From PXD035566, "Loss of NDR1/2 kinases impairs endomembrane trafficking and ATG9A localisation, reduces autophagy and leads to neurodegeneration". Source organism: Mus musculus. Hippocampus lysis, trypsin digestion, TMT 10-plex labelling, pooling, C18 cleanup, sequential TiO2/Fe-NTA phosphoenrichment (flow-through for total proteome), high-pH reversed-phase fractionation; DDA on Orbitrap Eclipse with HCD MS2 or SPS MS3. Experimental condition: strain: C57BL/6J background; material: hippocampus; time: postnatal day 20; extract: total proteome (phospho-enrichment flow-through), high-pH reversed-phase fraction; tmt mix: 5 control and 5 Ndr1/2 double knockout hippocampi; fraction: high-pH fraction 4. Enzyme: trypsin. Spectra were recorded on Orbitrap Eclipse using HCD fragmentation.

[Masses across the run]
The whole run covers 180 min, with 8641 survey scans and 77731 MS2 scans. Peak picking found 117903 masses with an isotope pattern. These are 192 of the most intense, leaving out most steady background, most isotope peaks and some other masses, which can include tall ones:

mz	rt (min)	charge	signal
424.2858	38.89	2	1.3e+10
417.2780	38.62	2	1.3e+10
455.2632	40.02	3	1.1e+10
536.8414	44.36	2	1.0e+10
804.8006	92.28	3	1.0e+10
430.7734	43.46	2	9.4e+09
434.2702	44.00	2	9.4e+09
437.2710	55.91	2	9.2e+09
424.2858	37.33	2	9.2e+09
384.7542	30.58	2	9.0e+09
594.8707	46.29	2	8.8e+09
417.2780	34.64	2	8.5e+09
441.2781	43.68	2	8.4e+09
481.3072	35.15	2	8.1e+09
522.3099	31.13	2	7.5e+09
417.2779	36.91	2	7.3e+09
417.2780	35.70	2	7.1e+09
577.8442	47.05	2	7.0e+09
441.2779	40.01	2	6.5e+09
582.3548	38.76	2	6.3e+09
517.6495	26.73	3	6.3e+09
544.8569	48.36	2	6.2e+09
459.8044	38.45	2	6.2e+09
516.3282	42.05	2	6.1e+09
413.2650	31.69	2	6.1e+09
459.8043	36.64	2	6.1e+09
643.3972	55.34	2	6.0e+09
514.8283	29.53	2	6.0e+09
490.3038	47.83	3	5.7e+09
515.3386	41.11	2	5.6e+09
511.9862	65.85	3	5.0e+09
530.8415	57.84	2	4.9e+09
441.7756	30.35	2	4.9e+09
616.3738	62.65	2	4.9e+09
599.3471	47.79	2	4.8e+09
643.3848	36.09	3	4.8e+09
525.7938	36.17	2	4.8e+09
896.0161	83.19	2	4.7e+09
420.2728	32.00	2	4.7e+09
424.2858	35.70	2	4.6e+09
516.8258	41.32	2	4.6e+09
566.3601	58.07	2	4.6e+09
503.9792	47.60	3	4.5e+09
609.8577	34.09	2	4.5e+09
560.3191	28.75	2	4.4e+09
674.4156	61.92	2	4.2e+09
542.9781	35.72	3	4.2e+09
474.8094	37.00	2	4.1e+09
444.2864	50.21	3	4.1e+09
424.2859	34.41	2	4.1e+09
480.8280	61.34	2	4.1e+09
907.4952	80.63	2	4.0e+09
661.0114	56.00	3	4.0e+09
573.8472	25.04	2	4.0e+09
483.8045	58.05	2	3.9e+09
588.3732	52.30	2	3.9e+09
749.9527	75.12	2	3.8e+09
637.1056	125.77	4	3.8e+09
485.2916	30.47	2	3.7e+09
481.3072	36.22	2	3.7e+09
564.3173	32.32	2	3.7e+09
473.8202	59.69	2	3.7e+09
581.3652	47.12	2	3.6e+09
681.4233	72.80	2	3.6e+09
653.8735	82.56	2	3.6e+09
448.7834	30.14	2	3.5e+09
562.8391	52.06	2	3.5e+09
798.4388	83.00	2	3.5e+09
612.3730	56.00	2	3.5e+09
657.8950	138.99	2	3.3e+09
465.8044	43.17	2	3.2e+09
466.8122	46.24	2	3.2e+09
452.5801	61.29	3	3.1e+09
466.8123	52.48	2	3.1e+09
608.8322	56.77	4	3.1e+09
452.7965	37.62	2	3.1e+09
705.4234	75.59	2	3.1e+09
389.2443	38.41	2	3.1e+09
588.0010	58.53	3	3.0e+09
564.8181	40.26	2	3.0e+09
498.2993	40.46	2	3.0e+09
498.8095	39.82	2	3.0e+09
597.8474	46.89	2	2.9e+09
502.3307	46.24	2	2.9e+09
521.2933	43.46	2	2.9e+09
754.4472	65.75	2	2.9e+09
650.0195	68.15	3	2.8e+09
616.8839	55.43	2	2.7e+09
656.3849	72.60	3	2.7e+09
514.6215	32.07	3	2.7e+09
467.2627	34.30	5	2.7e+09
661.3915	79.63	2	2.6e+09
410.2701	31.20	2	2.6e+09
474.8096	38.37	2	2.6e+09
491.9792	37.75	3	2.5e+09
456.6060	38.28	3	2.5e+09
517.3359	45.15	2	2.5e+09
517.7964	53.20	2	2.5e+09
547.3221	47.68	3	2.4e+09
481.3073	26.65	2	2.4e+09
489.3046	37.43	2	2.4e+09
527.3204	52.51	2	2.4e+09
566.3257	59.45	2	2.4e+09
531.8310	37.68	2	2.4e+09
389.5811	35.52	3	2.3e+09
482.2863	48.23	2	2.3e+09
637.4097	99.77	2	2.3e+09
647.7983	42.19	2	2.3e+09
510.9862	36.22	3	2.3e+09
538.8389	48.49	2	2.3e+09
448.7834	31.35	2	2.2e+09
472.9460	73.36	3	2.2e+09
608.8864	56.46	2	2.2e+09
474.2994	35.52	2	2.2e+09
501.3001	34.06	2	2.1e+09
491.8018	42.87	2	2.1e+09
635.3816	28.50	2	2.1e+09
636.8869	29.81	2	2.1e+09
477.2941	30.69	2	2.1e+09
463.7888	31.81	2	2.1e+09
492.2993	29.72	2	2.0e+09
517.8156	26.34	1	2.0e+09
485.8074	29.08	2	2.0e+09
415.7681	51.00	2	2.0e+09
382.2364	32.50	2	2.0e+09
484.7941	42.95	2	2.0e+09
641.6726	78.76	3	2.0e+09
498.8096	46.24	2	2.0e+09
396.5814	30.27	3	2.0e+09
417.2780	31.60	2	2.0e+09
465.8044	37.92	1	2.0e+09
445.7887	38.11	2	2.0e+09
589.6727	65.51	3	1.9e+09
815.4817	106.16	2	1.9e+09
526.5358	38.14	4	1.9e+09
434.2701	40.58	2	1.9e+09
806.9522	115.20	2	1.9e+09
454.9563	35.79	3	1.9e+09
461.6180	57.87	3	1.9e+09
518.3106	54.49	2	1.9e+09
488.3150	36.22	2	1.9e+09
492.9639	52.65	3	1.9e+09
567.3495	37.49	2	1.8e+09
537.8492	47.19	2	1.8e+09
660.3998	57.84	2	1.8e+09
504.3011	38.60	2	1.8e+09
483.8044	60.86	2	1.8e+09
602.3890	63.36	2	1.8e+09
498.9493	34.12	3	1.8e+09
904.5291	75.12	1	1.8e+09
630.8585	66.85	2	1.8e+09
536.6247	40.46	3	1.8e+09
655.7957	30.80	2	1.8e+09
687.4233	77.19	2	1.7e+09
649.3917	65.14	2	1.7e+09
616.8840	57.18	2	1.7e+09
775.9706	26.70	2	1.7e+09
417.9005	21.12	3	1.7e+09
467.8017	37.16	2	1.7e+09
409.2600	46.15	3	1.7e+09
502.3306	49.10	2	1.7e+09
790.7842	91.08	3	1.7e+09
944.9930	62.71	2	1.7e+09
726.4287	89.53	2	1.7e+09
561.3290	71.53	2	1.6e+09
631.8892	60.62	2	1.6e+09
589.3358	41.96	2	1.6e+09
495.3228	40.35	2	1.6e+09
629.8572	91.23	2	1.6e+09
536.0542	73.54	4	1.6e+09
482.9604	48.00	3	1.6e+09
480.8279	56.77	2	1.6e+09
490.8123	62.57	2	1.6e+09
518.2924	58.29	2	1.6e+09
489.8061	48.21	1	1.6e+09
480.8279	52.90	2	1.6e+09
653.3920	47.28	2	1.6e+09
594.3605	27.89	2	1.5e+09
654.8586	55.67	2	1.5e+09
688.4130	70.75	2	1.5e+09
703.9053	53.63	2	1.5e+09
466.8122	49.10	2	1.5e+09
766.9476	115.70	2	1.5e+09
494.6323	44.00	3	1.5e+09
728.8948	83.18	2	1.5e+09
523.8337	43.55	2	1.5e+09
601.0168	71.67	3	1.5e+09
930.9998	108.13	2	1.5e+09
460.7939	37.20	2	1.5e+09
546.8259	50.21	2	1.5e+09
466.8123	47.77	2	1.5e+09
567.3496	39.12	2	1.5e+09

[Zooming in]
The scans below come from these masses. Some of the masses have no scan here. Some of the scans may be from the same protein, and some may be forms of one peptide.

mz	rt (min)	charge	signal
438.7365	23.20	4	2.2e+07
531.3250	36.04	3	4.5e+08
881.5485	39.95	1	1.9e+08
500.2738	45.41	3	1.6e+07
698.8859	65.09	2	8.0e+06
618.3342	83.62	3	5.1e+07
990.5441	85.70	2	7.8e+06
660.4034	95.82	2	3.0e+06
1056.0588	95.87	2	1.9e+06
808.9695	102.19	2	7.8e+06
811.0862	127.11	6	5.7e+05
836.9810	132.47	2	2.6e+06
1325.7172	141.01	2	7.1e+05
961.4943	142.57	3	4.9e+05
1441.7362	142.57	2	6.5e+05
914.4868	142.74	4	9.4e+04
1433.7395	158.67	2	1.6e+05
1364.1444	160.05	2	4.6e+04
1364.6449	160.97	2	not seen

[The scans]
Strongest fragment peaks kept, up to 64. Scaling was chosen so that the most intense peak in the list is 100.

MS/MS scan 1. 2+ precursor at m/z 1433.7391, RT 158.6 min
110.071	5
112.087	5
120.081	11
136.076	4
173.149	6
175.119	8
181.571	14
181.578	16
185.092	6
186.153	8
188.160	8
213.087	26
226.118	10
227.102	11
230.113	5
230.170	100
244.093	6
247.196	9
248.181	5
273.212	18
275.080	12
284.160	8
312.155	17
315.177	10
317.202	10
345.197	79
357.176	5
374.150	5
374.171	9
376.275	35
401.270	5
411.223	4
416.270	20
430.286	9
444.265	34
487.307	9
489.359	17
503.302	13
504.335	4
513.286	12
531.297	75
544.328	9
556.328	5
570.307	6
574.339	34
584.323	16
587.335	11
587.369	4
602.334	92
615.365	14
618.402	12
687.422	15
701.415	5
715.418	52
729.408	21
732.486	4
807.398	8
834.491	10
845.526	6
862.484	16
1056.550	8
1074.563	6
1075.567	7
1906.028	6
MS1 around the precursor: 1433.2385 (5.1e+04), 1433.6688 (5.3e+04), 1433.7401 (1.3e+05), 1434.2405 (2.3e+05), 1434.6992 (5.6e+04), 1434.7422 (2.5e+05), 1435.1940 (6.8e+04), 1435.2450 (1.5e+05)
ID: (tmt)-DVSALFPDVVNC(cam)MQTDNLELK(tmt) (very strong)
Identified fragments: immonium F = 120.081 | int(PD-CO) = 185.092 | int(PD) = 213.087 | int(QT) = 230.113 | intact tag = 230.170 | int(NC(cam)) = 275.080 | int(PDV) = 312.155 | a1 = 317.202 | b1 = 345.197 | int(NLE) = 357.176 | int(VNC(cam)) = 374.150 | y1 = 376.275 | int(PDVV) = 411.223 | a2 = 416.270 | b2 = 444.265 | y2 = 489.359 | a3 = 503.302 | b3-H2O = 513.286 | b3 = 531.297 | a4 = 574.339 | b4-H2O = 584.323 | b4 = 602.334 | y3 = 618.402 | a5 = 687.422 | b5 = 715.418 | a6 = 834.491 | y5 = 845.526 | b6 = 862.484 | b8-H2O = 1056.550 | b8 = 1074.563

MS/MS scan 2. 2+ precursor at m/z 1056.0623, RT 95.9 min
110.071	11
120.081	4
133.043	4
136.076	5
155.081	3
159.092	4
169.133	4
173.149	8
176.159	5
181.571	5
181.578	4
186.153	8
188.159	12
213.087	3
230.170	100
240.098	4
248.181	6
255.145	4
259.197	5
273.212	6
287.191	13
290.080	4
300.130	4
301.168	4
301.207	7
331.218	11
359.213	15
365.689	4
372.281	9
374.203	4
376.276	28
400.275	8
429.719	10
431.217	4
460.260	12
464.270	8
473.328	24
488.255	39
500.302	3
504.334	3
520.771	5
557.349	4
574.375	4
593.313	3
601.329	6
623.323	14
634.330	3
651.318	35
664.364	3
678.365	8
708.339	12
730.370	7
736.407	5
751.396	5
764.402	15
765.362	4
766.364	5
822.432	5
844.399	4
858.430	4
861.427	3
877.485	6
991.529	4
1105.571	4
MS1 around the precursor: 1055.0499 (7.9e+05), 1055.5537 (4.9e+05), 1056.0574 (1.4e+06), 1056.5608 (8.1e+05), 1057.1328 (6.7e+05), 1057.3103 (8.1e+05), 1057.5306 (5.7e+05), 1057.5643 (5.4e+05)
ID: (tmt)-EEYILNNAIASC(cam)QK(tmt) (very strong)
Identified fragments: immonium C(cam) = 133.043 | immonium Y = 136.076 | intact tag = 230.170 | int(NNA) = 300.130 | a1 = 331.218 | b1 = 359.213 | y1 = 376.276 | a2 = 460.260 | b2 = 488.255 | y2 = 504.334 | a3 = 623.323 | b3 = 651.318 | y3 = 664.364 | a4 = 736.407 | y4 = 751.396 | b4 = 764.402 | y5 = 822.432 | b5 = 877.485 | b6 = 991.529 | b7 = 1105.571

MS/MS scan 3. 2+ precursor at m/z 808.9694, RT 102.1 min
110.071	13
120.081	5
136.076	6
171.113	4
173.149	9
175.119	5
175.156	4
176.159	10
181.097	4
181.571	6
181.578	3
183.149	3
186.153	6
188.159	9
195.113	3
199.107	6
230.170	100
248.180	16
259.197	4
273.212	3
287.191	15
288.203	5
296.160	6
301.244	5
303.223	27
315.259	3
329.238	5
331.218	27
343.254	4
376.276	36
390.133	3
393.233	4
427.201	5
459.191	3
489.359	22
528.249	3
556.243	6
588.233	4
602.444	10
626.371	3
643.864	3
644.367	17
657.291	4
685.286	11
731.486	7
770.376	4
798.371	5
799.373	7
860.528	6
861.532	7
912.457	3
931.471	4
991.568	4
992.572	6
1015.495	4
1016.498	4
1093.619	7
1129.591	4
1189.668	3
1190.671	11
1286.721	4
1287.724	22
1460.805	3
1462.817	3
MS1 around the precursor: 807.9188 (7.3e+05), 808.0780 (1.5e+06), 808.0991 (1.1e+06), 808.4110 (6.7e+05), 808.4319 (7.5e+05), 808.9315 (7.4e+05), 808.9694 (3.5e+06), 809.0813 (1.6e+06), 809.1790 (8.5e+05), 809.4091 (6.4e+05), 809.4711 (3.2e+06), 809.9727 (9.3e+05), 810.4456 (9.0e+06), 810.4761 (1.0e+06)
ID: (tmt)-TPPTMEEILK(tmt) (very strong)
Identified fragments: intact tag = 230.170 | int(PPT) = 296.160 | a1 = 303.223 | b1 = 331.218 | y1 = 376.276 | int(MEE) = 390.133 | int(PPTM) = 427.201 | int(PTME) = 459.191 | y2 = 489.359 | int(PPTME) = 556.243 | int(PTMEE) = 588.233 | y3 = 602.444 | b4 = 626.371 | y9^2 = 643.864 | int(PPTMEE) = 685.286 | y4 = 731.486 | y5 = 860.528 | y6 = 991.568 | b7 = 1015.495 | b7 iso1 = 1016.498 | y8 = 1189.668 | y9 = 1286.721

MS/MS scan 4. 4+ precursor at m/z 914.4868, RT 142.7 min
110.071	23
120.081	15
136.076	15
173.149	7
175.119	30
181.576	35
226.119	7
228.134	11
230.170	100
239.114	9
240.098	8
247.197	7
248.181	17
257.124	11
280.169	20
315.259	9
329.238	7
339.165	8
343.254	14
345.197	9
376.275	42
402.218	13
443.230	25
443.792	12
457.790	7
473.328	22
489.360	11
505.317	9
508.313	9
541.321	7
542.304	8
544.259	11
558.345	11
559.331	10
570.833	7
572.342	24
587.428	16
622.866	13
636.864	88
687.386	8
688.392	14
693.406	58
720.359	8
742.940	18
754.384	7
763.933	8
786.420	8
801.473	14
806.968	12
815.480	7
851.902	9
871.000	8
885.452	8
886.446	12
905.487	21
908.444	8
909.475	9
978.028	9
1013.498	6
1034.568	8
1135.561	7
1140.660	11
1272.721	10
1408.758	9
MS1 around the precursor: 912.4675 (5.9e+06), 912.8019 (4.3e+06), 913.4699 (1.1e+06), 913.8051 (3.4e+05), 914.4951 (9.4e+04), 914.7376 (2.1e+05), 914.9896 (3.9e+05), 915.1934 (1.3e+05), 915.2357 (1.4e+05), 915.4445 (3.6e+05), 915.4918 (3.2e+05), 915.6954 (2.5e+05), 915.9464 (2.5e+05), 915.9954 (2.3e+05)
ID: (tmt)-K(tmt)PTETQELVQQVLSLATQDSDNPDLRDR (very strong)
Identified fragments: y1 = 175.119 | int(VQ) = 228.134 | intact tag = 230.170 | int(QQ) = 257.124 | y4^2 = 280.169 | y7^2 = 443.230 | b4^2 = 457.790 | b5^2 = 508.313 | y4-H2O = 541.321 | y4-NH3 = 542.304 | y9^2 = 544.259 | y4 = 559.331 | b6^2 = 572.342 | b1 = 587.428 | b7^2 = 636.864 | b8^2 = 693.406 | b9^2 = 742.940 | y6-NH3 = 754.384 | b10^2 = 806.968 | y15^2 = 851.902 | b11^2 = 871.000 | y7 = 885.452 | y16^2 = 908.444 | y18-NH3^2 = 1013.498 | b7 = 1272.721

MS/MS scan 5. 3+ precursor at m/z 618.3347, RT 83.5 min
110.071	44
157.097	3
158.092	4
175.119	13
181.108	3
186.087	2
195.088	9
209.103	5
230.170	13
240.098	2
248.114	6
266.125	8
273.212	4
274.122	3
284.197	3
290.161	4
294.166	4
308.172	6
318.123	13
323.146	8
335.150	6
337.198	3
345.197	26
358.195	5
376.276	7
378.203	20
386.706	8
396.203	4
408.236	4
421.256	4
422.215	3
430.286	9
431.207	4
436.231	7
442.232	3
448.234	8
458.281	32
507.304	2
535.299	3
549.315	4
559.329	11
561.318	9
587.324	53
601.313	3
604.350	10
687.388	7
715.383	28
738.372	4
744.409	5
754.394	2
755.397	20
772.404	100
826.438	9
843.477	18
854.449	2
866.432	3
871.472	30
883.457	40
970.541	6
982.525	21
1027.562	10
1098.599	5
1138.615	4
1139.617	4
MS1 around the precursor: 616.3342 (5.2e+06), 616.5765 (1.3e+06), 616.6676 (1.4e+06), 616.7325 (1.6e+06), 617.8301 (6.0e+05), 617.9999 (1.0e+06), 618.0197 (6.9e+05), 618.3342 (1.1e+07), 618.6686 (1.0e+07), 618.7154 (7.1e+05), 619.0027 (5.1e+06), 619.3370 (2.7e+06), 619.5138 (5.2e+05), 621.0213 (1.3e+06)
ID: (tmt)-DLEQGVVGAHGLLC(cam)R (very strong)
Identified fragments: immonium H = 110.071 | int(GV) = 157.097 | y1-NH3 = 158.092 | y1 = 175.119 | int(AH-CO) = 181.108 | int(QG) = 186.087 | int(HG) = 195.088 | int(AH) = 209.103 | intact tag = 230.170 | int(GAH) = 266.125 | int(LC(cam)) = 274.122 | int(GLL) = 284.197 | int(HGL) = 308.172 | y2-NH3 = 318.123 | int(GAHG) = 323.146 | y2 = 335.150 | b1 = 345.197 | y6^2 = 378.203 | int(HGLL) = 421.256 | a2 = 430.286 | y3-NH3 = 431.207 | y8^2 = 442.232 | y3 = 448.234 | b2 = 458.281 | a3 = 559.329 | y4 = 561.318 | b3 = 587.324 | y5-NH3 = 601.313 | a4 = 687.388 | b4 = 715.383 | y6-NH3 = 738.372 | a5 = 744.409 | b5-H2O = 754.394 | y6 = 755.397 | b5 = 772.404 | y7 = 826.438 | a6 = 843.477 | b6-NH3 = 854.449 | y8-NH3 = 866.432 | b6 = 871.472 | y8 = 883.457 | b7 = 970.541 | y9 = 982.525 | b8 = 1027.562 | b9 = 1098.599 | y11 = 1138.615 | y11 iso1 = 1139.617

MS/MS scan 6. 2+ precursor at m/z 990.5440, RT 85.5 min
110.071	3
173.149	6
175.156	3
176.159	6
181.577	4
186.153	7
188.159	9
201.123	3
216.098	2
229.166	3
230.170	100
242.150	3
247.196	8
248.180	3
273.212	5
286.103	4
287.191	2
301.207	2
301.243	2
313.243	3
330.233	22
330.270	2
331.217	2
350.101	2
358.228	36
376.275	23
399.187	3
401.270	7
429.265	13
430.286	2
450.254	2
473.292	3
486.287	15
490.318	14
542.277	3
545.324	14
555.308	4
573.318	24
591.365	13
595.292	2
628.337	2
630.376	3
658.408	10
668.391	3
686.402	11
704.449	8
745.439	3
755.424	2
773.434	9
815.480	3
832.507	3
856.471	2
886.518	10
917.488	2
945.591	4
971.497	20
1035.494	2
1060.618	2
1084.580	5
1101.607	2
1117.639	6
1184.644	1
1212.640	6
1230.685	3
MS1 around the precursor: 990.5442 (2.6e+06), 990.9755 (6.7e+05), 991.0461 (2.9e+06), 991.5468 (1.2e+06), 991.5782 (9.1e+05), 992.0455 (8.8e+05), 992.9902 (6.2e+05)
ID: (tmt)-QAGSISM(ox)DLQLTNK(tmt) (very strong)
Identified fragments: int(SI) = 201.123 | int(TN) = 216.098 | intact tag = 230.170 | int(LQ) = 242.150 | a1 = 330.233 | int(SM(ox)D) = 350.101 | b1 = 358.228 | y1 = 376.275 | a2 = 401.270 | b2 = 429.265 | y2-NH3 = 473.292 | b3 = 486.287 | y2 = 490.318 | a4 = 545.324 | b4-H2O = 555.308 | b4 = 573.318 | y3 = 591.365 | a5 = 658.408 | b5-H2O = 668.391 | b5 = 686.402 | y4 = 704.449 | a6 = 745.439 | b6-H2O = 755.424 | b6 = 773.434 | y5-NH3 = 815.480 | y5 = 832.507 | b7-CH4SO = 856.471 | y6 = 945.591 | b8-CH4SO = 971.497 | b8 = 1035.494 | y7 = 1060.618 | b9-CH4SO = 1084.580 | b10-CH4SO = 1212.640 | y9-CH4SO = 1230.685

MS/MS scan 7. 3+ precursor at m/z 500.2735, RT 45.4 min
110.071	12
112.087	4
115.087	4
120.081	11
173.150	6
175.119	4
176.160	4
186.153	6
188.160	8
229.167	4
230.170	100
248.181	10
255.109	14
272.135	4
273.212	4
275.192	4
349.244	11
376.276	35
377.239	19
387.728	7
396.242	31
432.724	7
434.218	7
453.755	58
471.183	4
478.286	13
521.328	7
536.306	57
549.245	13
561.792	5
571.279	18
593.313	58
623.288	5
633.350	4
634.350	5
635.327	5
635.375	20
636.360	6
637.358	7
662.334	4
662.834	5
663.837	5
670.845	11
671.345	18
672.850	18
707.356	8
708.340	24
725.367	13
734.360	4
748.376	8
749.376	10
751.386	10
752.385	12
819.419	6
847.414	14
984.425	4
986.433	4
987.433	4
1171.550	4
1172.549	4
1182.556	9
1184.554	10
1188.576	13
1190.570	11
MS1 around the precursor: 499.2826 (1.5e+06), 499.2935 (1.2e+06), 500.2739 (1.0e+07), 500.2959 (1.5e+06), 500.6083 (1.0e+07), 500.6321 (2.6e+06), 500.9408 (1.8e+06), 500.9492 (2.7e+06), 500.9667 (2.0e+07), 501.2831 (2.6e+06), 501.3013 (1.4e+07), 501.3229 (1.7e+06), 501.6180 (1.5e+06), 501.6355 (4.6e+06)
ID: (tmt)-FTDDRVC(cam)K(tmt) (very strong)
Identified fragments: immonium R-NH3 = 112.087 | immonium F = 120.081 | intact tag = 230.170 | int(DR) = 272.135 | a1 = 349.244 | y1 = 376.276 | b1 = 377.239 | y4-NH3^2 = 387.728 | y4^2 = 396.242 | b5^2 = 432.724 | y5^2 = 453.755 | b2 = 478.286 | y2 = 536.306 | y7^2 = 561.792 | b3 = 593.313 | y3 = 635.375 | b4 = 708.340 | b5-NH3 = 847.414

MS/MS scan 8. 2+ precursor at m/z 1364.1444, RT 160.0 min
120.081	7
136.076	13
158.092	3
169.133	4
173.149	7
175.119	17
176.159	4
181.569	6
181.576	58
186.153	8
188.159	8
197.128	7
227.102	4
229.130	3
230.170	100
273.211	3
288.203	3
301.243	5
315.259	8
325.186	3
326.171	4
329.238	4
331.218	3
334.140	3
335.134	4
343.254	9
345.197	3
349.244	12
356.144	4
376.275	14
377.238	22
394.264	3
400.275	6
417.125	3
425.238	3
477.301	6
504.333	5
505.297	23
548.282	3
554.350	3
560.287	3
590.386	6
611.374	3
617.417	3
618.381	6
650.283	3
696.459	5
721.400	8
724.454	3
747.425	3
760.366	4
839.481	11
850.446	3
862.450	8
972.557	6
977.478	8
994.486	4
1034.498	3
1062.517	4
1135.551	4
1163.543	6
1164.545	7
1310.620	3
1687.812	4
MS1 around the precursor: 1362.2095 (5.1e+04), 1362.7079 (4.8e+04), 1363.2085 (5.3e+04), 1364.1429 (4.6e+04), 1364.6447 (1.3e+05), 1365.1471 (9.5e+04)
ID: (tmt)-FQLEDDGEFYM(ox)IGSEVGNYLR (very strong)
Identified fragments: immonium F = 120.081 | immonium Y = 136.076 | y1-NH3 = 158.092 | y1 = 175.119 | intact tag = 230.170 | y2 = 288.203 | int(GEF) = 334.140 | int(GNY) = 335.134 | a1 = 349.244 | b1 = 377.238 | int(EDDG) = 417.125 | a2 = 477.301 | b2 = 505.297 | y4-NH3 = 548.282 | a3 = 590.386 | b3 = 618.381 | y6 = 721.400 | b4 = 747.425 | y7 = 850.446 | b5 = 862.450 | b6 = 977.478 | y9 = 994.486 | b7 = 1034.498 | a8 = 1135.551 | b8 = 1163.543 | b8 iso1 = 1164.545 | b9 = 1310.620
Apparently also in the isolation window: (tmt)-LGPGGLDPVEVYESLPEELQK(tmt), charge 2, m/z 1364.24; its peaks: y1 = 376.275 | b2 = 400.275 | y2 = 504.333 | b4 = 554.350 | b5 = 611.374 | y3 = 617.417 | b6 = 724.454 | b7 = 839.481 | y6 = 972.557

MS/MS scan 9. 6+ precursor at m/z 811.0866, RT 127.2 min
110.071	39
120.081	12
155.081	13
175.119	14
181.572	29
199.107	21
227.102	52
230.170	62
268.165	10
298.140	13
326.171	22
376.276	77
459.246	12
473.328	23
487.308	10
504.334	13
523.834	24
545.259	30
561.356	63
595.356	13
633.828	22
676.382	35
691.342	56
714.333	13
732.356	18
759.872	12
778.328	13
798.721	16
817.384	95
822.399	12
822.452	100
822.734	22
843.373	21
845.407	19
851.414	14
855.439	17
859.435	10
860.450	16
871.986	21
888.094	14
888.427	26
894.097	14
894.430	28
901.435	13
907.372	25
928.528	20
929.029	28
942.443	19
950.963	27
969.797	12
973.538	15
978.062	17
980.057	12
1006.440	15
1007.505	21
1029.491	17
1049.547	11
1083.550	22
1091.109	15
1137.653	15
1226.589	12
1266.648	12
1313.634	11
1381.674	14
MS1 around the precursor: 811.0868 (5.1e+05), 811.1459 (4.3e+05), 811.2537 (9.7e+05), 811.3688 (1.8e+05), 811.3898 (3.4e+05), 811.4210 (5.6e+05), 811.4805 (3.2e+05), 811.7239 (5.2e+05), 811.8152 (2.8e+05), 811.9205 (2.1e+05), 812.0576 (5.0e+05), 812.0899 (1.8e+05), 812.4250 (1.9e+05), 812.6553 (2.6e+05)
ID: (tmt)-RTFPLC(cam)FDDHDPAVIHENASQPEVLVPIRLDMEIDGQK(tmt) via the M+1 peak (very strong)
Identified fragments: immonium H = 110.071 | immonium F = 120.081 | int(PE-CO) = 199.107 | int(PE) = 227.102 | intact tag = 230.170 | int(PAV) = 268.165 | int(PEV) = 326.171 | y1 = 376.276 | y2-NH3 = 487.308 | y2 = 504.334 | b11^3 = 545.259 | y3 = 561.356 | int(PIRLD) = 595.356 | b8^2 = 633.828 | y4 = 676.382 | b9^2 = 691.342 | b10^2 = 759.872 | b18^3 = 798.721 | b11^2 = 817.384 | b19^3 = 822.399 | y12^2 = 822.452 | b19^3 iso1 = 822.734 | b20^3 = 851.414 | y13^2 = 871.986 | b21^3 = 894.097 | b21^3 iso1 = 894.430 | b13^2 = 901.435 | y14^2 = 928.528 | y14^2 iso1 = 929.029 | b14-NH3^2 = 942.443 | b14^2 = 950.963 | y15^2 = 978.062 | b15^2 = 1007.505 | y7 = 1049.547 | y17^2 = 1091.109 | b8 = 1266.648 | b9 = 1381.674

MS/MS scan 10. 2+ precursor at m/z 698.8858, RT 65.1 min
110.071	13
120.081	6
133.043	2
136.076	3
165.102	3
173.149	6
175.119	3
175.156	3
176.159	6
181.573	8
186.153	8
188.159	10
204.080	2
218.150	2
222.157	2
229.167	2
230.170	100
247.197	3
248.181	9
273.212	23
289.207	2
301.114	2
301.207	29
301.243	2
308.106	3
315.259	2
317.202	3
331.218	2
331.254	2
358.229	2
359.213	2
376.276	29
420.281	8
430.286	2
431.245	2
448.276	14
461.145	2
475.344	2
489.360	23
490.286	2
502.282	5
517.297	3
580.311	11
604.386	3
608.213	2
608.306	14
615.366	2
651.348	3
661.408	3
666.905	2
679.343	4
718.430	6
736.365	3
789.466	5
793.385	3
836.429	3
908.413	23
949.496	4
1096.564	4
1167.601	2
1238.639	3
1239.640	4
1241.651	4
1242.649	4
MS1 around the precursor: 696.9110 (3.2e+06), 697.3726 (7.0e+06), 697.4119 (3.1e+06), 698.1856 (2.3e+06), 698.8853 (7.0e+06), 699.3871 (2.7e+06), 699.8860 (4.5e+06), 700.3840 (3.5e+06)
ID: (tmt)-AFC(cam)AGGDIK(tmt) (very strong)
Identified fragments: immonium F = 120.081 | immonium C(cam) = 133.043 | intact tag = 230.170 | a1 = 273.212 | int(AGGD) = 301.114 | b1 = 301.207 | int(FC(cam)) = 308.106 | y1 = 376.276 | a2 = 420.281 | b2 = 448.276 | y2 = 489.360 | a3 = 580.311 | y3 = 604.386 | b3 = 608.306 | a4 = 651.348 | y4 = 661.408 | b4 = 679.343 | y5 = 718.430 | b5 = 736.365 | y6 = 789.466 | b6 = 793.385 | b7 = 908.413 | y7 = 949.496 | y8 = 1096.564

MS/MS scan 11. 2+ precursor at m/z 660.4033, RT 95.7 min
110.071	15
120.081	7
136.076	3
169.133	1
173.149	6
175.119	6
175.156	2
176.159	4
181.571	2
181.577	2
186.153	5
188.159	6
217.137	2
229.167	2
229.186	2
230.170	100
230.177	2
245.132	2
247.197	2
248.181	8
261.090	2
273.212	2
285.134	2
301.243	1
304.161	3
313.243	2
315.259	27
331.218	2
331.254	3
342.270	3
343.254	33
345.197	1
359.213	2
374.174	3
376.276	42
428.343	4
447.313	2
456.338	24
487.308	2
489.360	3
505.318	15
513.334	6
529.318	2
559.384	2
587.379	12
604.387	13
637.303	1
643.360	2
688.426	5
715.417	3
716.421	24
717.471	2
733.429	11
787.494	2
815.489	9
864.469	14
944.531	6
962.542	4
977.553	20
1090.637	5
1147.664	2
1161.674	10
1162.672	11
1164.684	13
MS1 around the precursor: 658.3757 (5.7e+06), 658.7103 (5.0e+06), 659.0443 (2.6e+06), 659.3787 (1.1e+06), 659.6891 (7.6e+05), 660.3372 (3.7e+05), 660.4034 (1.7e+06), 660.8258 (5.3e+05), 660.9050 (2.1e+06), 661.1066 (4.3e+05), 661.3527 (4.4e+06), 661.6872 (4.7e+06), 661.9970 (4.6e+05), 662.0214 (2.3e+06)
ID: (tmt)-ILMEVEK(tmt) (very strong)
Identified fragments: int(LM-CO) = 217.137 | intact tag = 230.170 | int(LM) = 245.132 | int(ME) = 261.090 | a1 = 315.259 | b1 = 343.254 | int(LME) = 374.174 | y1 = 376.276 | a2 = 428.343 | b2 = 456.338 | y2-H2O = 487.308 | y2 = 505.318 | a3 = 559.384 | b3 = 587.379 | y3 = 604.387 | a4 = 688.426 | y4-H2O = 715.417 | b4 = 716.421 | y4 = 733.429 | a5 = 787.494 | b5 = 815.489 | y5 = 864.469 | b6 = 944.531 | y6 = 977.553

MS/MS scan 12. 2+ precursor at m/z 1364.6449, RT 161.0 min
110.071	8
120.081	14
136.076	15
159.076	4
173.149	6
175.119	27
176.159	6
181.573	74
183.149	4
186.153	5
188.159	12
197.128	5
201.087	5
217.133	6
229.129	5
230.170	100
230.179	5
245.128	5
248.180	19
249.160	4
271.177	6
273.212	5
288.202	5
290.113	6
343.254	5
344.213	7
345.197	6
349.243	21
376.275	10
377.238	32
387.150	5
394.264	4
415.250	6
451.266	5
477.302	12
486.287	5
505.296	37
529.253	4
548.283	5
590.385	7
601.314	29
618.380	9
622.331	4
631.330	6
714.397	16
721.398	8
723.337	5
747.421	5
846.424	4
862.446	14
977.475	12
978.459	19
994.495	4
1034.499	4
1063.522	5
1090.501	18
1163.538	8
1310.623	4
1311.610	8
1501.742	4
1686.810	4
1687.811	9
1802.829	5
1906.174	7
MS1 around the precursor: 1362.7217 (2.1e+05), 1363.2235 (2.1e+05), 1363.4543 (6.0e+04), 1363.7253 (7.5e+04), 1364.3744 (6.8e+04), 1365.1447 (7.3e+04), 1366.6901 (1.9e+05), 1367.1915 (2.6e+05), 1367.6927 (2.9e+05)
ID: (tmt)-FQLEDDGEFYM(ox)IGSEVGNYLR via the M+1 peak (very strong)
Identified fragments: immonium F = 120.081 | immonium Y = 136.076 | y1 = 175.119 | intact tag = 230.170 | y2-NH3 = 271.177 | y2 = 288.202 | a1 = 349.243 | b1 = 377.238 | y3 = 451.266 | a2 = 477.302 | b2 = 505.296 | y4-NH3 = 548.283 | a3 = 590.385 | b3 = 618.380 | y5 = 622.331 | y6 = 721.398 | b4 = 747.421 | b5 = 862.446 | b6 = 977.475 | y9 = 994.495 | b7 = 1034.499 | b8 = 1163.538 | y15-CH4SO = 1686.810 | y15-CH4SO iso1 = 1687.811

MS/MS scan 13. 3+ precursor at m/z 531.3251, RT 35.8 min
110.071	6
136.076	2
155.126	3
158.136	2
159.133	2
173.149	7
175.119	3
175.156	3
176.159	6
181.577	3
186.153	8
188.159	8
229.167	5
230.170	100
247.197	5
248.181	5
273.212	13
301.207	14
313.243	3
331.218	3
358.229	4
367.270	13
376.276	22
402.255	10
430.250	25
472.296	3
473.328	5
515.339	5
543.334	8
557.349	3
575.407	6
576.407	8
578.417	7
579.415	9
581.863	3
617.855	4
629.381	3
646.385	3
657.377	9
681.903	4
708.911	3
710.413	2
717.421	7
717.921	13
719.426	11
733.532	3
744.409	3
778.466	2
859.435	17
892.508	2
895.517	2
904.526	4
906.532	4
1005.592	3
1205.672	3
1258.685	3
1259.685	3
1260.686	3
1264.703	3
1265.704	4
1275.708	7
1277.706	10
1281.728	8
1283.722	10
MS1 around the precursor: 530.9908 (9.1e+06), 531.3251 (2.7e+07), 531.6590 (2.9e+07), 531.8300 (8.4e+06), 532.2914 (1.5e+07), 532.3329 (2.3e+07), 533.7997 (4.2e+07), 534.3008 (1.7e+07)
ID: (tmt)-AELNSDK(tmt)K(tmt) (very strong)
Identified fragments: intact tag = 230.170 | a1 = 273.212 | b1 = 301.207 | y2^2 = 367.270 | y1 = 376.276 | a2 = 402.255 | b2 = 430.250 | a3 = 515.339 | b3 = 543.334 | y6^2 = 581.863 | a4 = 629.381 | y7^2 = 646.385 | b4 = 657.377 | y2 = 733.532 | b5 = 744.409 | b6 = 859.435

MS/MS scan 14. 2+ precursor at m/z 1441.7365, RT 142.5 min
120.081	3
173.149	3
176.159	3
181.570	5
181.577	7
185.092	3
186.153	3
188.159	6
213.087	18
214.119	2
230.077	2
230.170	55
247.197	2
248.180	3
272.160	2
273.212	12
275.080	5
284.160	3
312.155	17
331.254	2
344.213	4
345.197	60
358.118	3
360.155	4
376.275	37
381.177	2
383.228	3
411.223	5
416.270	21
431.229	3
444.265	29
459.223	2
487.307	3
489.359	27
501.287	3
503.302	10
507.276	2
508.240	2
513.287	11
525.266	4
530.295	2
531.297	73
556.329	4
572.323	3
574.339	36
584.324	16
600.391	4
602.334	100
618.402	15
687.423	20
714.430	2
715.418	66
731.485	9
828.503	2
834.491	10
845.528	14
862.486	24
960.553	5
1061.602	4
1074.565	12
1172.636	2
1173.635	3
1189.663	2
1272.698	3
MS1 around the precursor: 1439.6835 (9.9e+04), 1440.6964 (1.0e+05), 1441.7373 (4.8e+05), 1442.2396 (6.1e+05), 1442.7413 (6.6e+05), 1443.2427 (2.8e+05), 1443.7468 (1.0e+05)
Compared with scan 1, this peptide measures about 15.99 Da heavier. Shared peaks include scan 1's b4, b5, b6, b8, y1, y2, y3 and y5.
ID: (tmt)-DVSALFPDVVNC(cam)M(ox)QTDNLELK(tmt) (very strong)
Identified fragments: immonium F = 120.081 | int(PD-CO) = 185.092 | int(PD) = 213.087 | int(VN) = 214.119 | int(DN) = 230.077 | intact tag = 230.170 | int(SAL) = 272.160 | int(NC(cam)) = 275.080 | int(PDV) = 312.155 | b1 = 345.197 | int(FPD) = 360.155 | y1 = 376.275 | int(PDVV) = 411.223 | a2 = 416.270 | b2 = 444.265 | int(FPDV) = 459.223 | y2 = 489.359 | a3 = 503.302 | b3-H2O = 513.287 | int(PDVVN) = 525.266 | b3 = 531.297 | a4 = 574.339 | b4-H2O = 584.324 | y3-H2O = 600.391 | b4 = 602.334 | y3 = 618.402 | a5 = 687.423 | b5 = 715.418 | y4 = 731.485 | y5-NH3 = 828.503 | a6 = 834.491 | y5 = 845.528 | b6 = 862.486 | y6 = 960.553 | y7 = 1061.602 | b8 = 1074.565 | y8-NH3 = 1172.636 | b9 = 1173.635 | y8 = 1189.663 | b10 = 1272.698

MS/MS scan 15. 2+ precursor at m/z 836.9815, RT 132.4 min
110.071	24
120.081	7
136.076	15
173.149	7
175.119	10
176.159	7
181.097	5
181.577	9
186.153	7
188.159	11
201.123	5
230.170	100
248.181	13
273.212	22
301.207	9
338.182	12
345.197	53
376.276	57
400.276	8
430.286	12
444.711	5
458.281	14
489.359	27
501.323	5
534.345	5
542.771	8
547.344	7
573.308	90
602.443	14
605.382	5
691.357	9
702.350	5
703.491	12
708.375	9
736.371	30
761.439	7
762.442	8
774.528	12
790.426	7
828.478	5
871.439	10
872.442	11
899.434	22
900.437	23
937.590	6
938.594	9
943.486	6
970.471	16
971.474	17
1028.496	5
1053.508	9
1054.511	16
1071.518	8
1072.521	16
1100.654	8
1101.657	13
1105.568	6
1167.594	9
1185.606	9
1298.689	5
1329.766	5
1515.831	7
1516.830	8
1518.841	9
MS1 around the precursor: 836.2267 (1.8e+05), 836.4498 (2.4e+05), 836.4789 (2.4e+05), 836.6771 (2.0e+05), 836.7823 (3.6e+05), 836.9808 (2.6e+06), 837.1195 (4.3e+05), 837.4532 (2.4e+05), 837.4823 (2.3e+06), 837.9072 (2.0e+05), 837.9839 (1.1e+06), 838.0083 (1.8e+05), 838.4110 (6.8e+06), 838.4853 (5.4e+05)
ID: (tmt)-DLDYYATLLK(tmt) (very strong)
Identified fragments: immonium Y = 136.076 | intact tag = 230.170 | b1 = 345.197 | y1 = 376.276 | a2 = 430.286 | b2 = 458.281 | y2 = 489.359 | b3 = 573.308 | y3 = 602.443 | y4 = 703.491 | a4 = 708.375 | b4 = 736.371 | y5 = 774.528 | a5 = 871.439 | b5 = 899.434 | b5 iso1 = 900.437 | y6 = 937.590 | b6 = 970.471 | b6 iso1 = 971.474 | b7-H2O = 1053.508 | b7 = 1071.518 | y7 = 1100.654

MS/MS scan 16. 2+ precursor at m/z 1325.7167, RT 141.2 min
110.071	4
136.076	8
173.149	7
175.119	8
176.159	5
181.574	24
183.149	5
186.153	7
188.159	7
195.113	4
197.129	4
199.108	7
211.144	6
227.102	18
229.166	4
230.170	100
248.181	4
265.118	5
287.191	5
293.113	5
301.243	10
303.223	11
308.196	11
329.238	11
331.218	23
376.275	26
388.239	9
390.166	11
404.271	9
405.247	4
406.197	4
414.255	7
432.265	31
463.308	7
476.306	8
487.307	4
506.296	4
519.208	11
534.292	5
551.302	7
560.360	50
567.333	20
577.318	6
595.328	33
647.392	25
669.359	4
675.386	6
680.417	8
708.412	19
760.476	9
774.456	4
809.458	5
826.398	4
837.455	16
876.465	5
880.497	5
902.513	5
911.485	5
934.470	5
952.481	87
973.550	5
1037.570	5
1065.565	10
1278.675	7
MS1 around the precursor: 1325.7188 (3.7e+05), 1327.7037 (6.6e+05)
ID: (tmt)-TTYLEDLPPLPEYELSPSK(tmt) (very strong)
Identified fragments: immonium Y = 136.076 | int(LP-CO) = 183.149 | int(PP) = 195.113 | int(PE-CO) = 199.108 | int(LP) = 211.144 | int(PE) = 227.102 | intact tag = 230.170 | int(TY) = 265.118 | int(EY) = 293.113 | a1 = 303.223 | int(LPP) = 308.196 | b1 = 331.218 | y1 = 376.275 | int(PEY) = 390.166 | a2 = 404.271 | int(PPLP) = 405.247 | int(YLE) = 406.197 | b2-H2O = 414.255 | b2 = 432.265 | y2 = 463.308 | int(PEYE) = 519.208 | int(PPLPE) = 534.292 | y3 = 560.360 | a3 = 567.333 | b3-H2O = 577.318 | b3 = 595.328 | y4 = 647.392 | a4 = 680.417 | b4 = 708.412 | y5 = 760.476 | a5 = 809.458 | b5 = 837.455 | b6-H2O = 934.470 | b6 = 952.481 | a7 = 1037.570 | b7 = 1065.565 | y9 = 1278.675

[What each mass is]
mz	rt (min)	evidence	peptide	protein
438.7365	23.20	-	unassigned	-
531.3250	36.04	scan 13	(tmt)-AELNSDK(tmt)K(tmt)	Ap1b1
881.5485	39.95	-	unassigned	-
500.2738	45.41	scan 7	(tmt)-FTDDRVC(cam)K(tmt)	Luc7l
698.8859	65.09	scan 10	(tmt)-AFC(cam)AGGDIK(tmt)	Hibch
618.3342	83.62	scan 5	(tmt)-DLEQGVVGAHGLLC(cam)R	Grhpr
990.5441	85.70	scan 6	(tmt)-QAGSISM(ox)DLQLTNK(tmt)	Ap1b1
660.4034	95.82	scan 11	(tmt)-ILMEVEK(tmt)	Luc7l
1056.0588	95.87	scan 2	(tmt)-EEYILNNAIASC(cam)QK(tmt)	Hibch
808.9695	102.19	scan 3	(tmt)-TPPTMEEILK(tmt)	Ndufaf2
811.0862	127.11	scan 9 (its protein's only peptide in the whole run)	(tmt)-RTFPLC(cam)FDDHDPAVIHENASQPEVLVPIRLDMEIDGQK(tmt) via the M+1 peak	Smarcb1 (rests on one peptide)
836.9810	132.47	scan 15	(tmt)-DLDYYATLLK(tmt)	Ap1b1
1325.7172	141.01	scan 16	(tmt)-TTYLEDLPPLPEYELSPSK(tmt)	Grsf1
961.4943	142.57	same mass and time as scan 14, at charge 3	(tmt)-DVSALFPDVVNC(cam)M(ox)QTDNLELK(tmt)	Ap1b1
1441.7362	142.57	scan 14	(tmt)-DVSALFPDVVNC(cam)M(ox)QTDNLELK(tmt)	Ap1b1
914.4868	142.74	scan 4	(tmt)-K(tmt)PTETQELVQQVLSLATQDSDNPDLRDR	Ap1b1
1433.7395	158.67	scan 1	(tmt)-DVSALFPDVVNC(cam)MQTDNLELK(tmt)	Ap1b1
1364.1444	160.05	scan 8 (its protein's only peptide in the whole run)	(tmt)-FQLEDDGEFYM(ox)IGSEVGNYLR	Smarcb1 (rests on one peptide)
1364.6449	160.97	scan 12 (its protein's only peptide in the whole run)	(tmt)-FQLEDDGEFYM(ox)IGSEVGNYLR via the M+1 peak	Smarcb1 (rests on one peptide)

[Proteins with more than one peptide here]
- Scans 1, 4, 6, 13, 14 and 15: 5 peptides of AP-1 complex subunit beta-1 (Ap1b1, O35643). These scans cover residues 20-27, 46-66, 273-282, 495-522 and 738-751 of its 943 residues.
- Scans 2 and 10: 2 peptides of 3-hydroxyisobutyryl-CoA hydrolase, mitochondrial (Hibch, Q8QZS1). These scans cover residues 92-100 and 119-132 of its 385 residues.
- Scans 7 and 11: 2 peptides of Putative RNA-binding protein Luc7-like 1 (Luc7l, Q9CYI4). These scans cover residues 30-37 and 155-161 of its 371 residues.
- Scans 8, 9 and 12: 2 peptides of SWI/SNF-related matrix-associated actin-dependent regulator of chromatin subfamily B member 1 (Smarcb1, Q9Z0H3). These scans cover residues 17-37 and 162-199 of its 385 residues.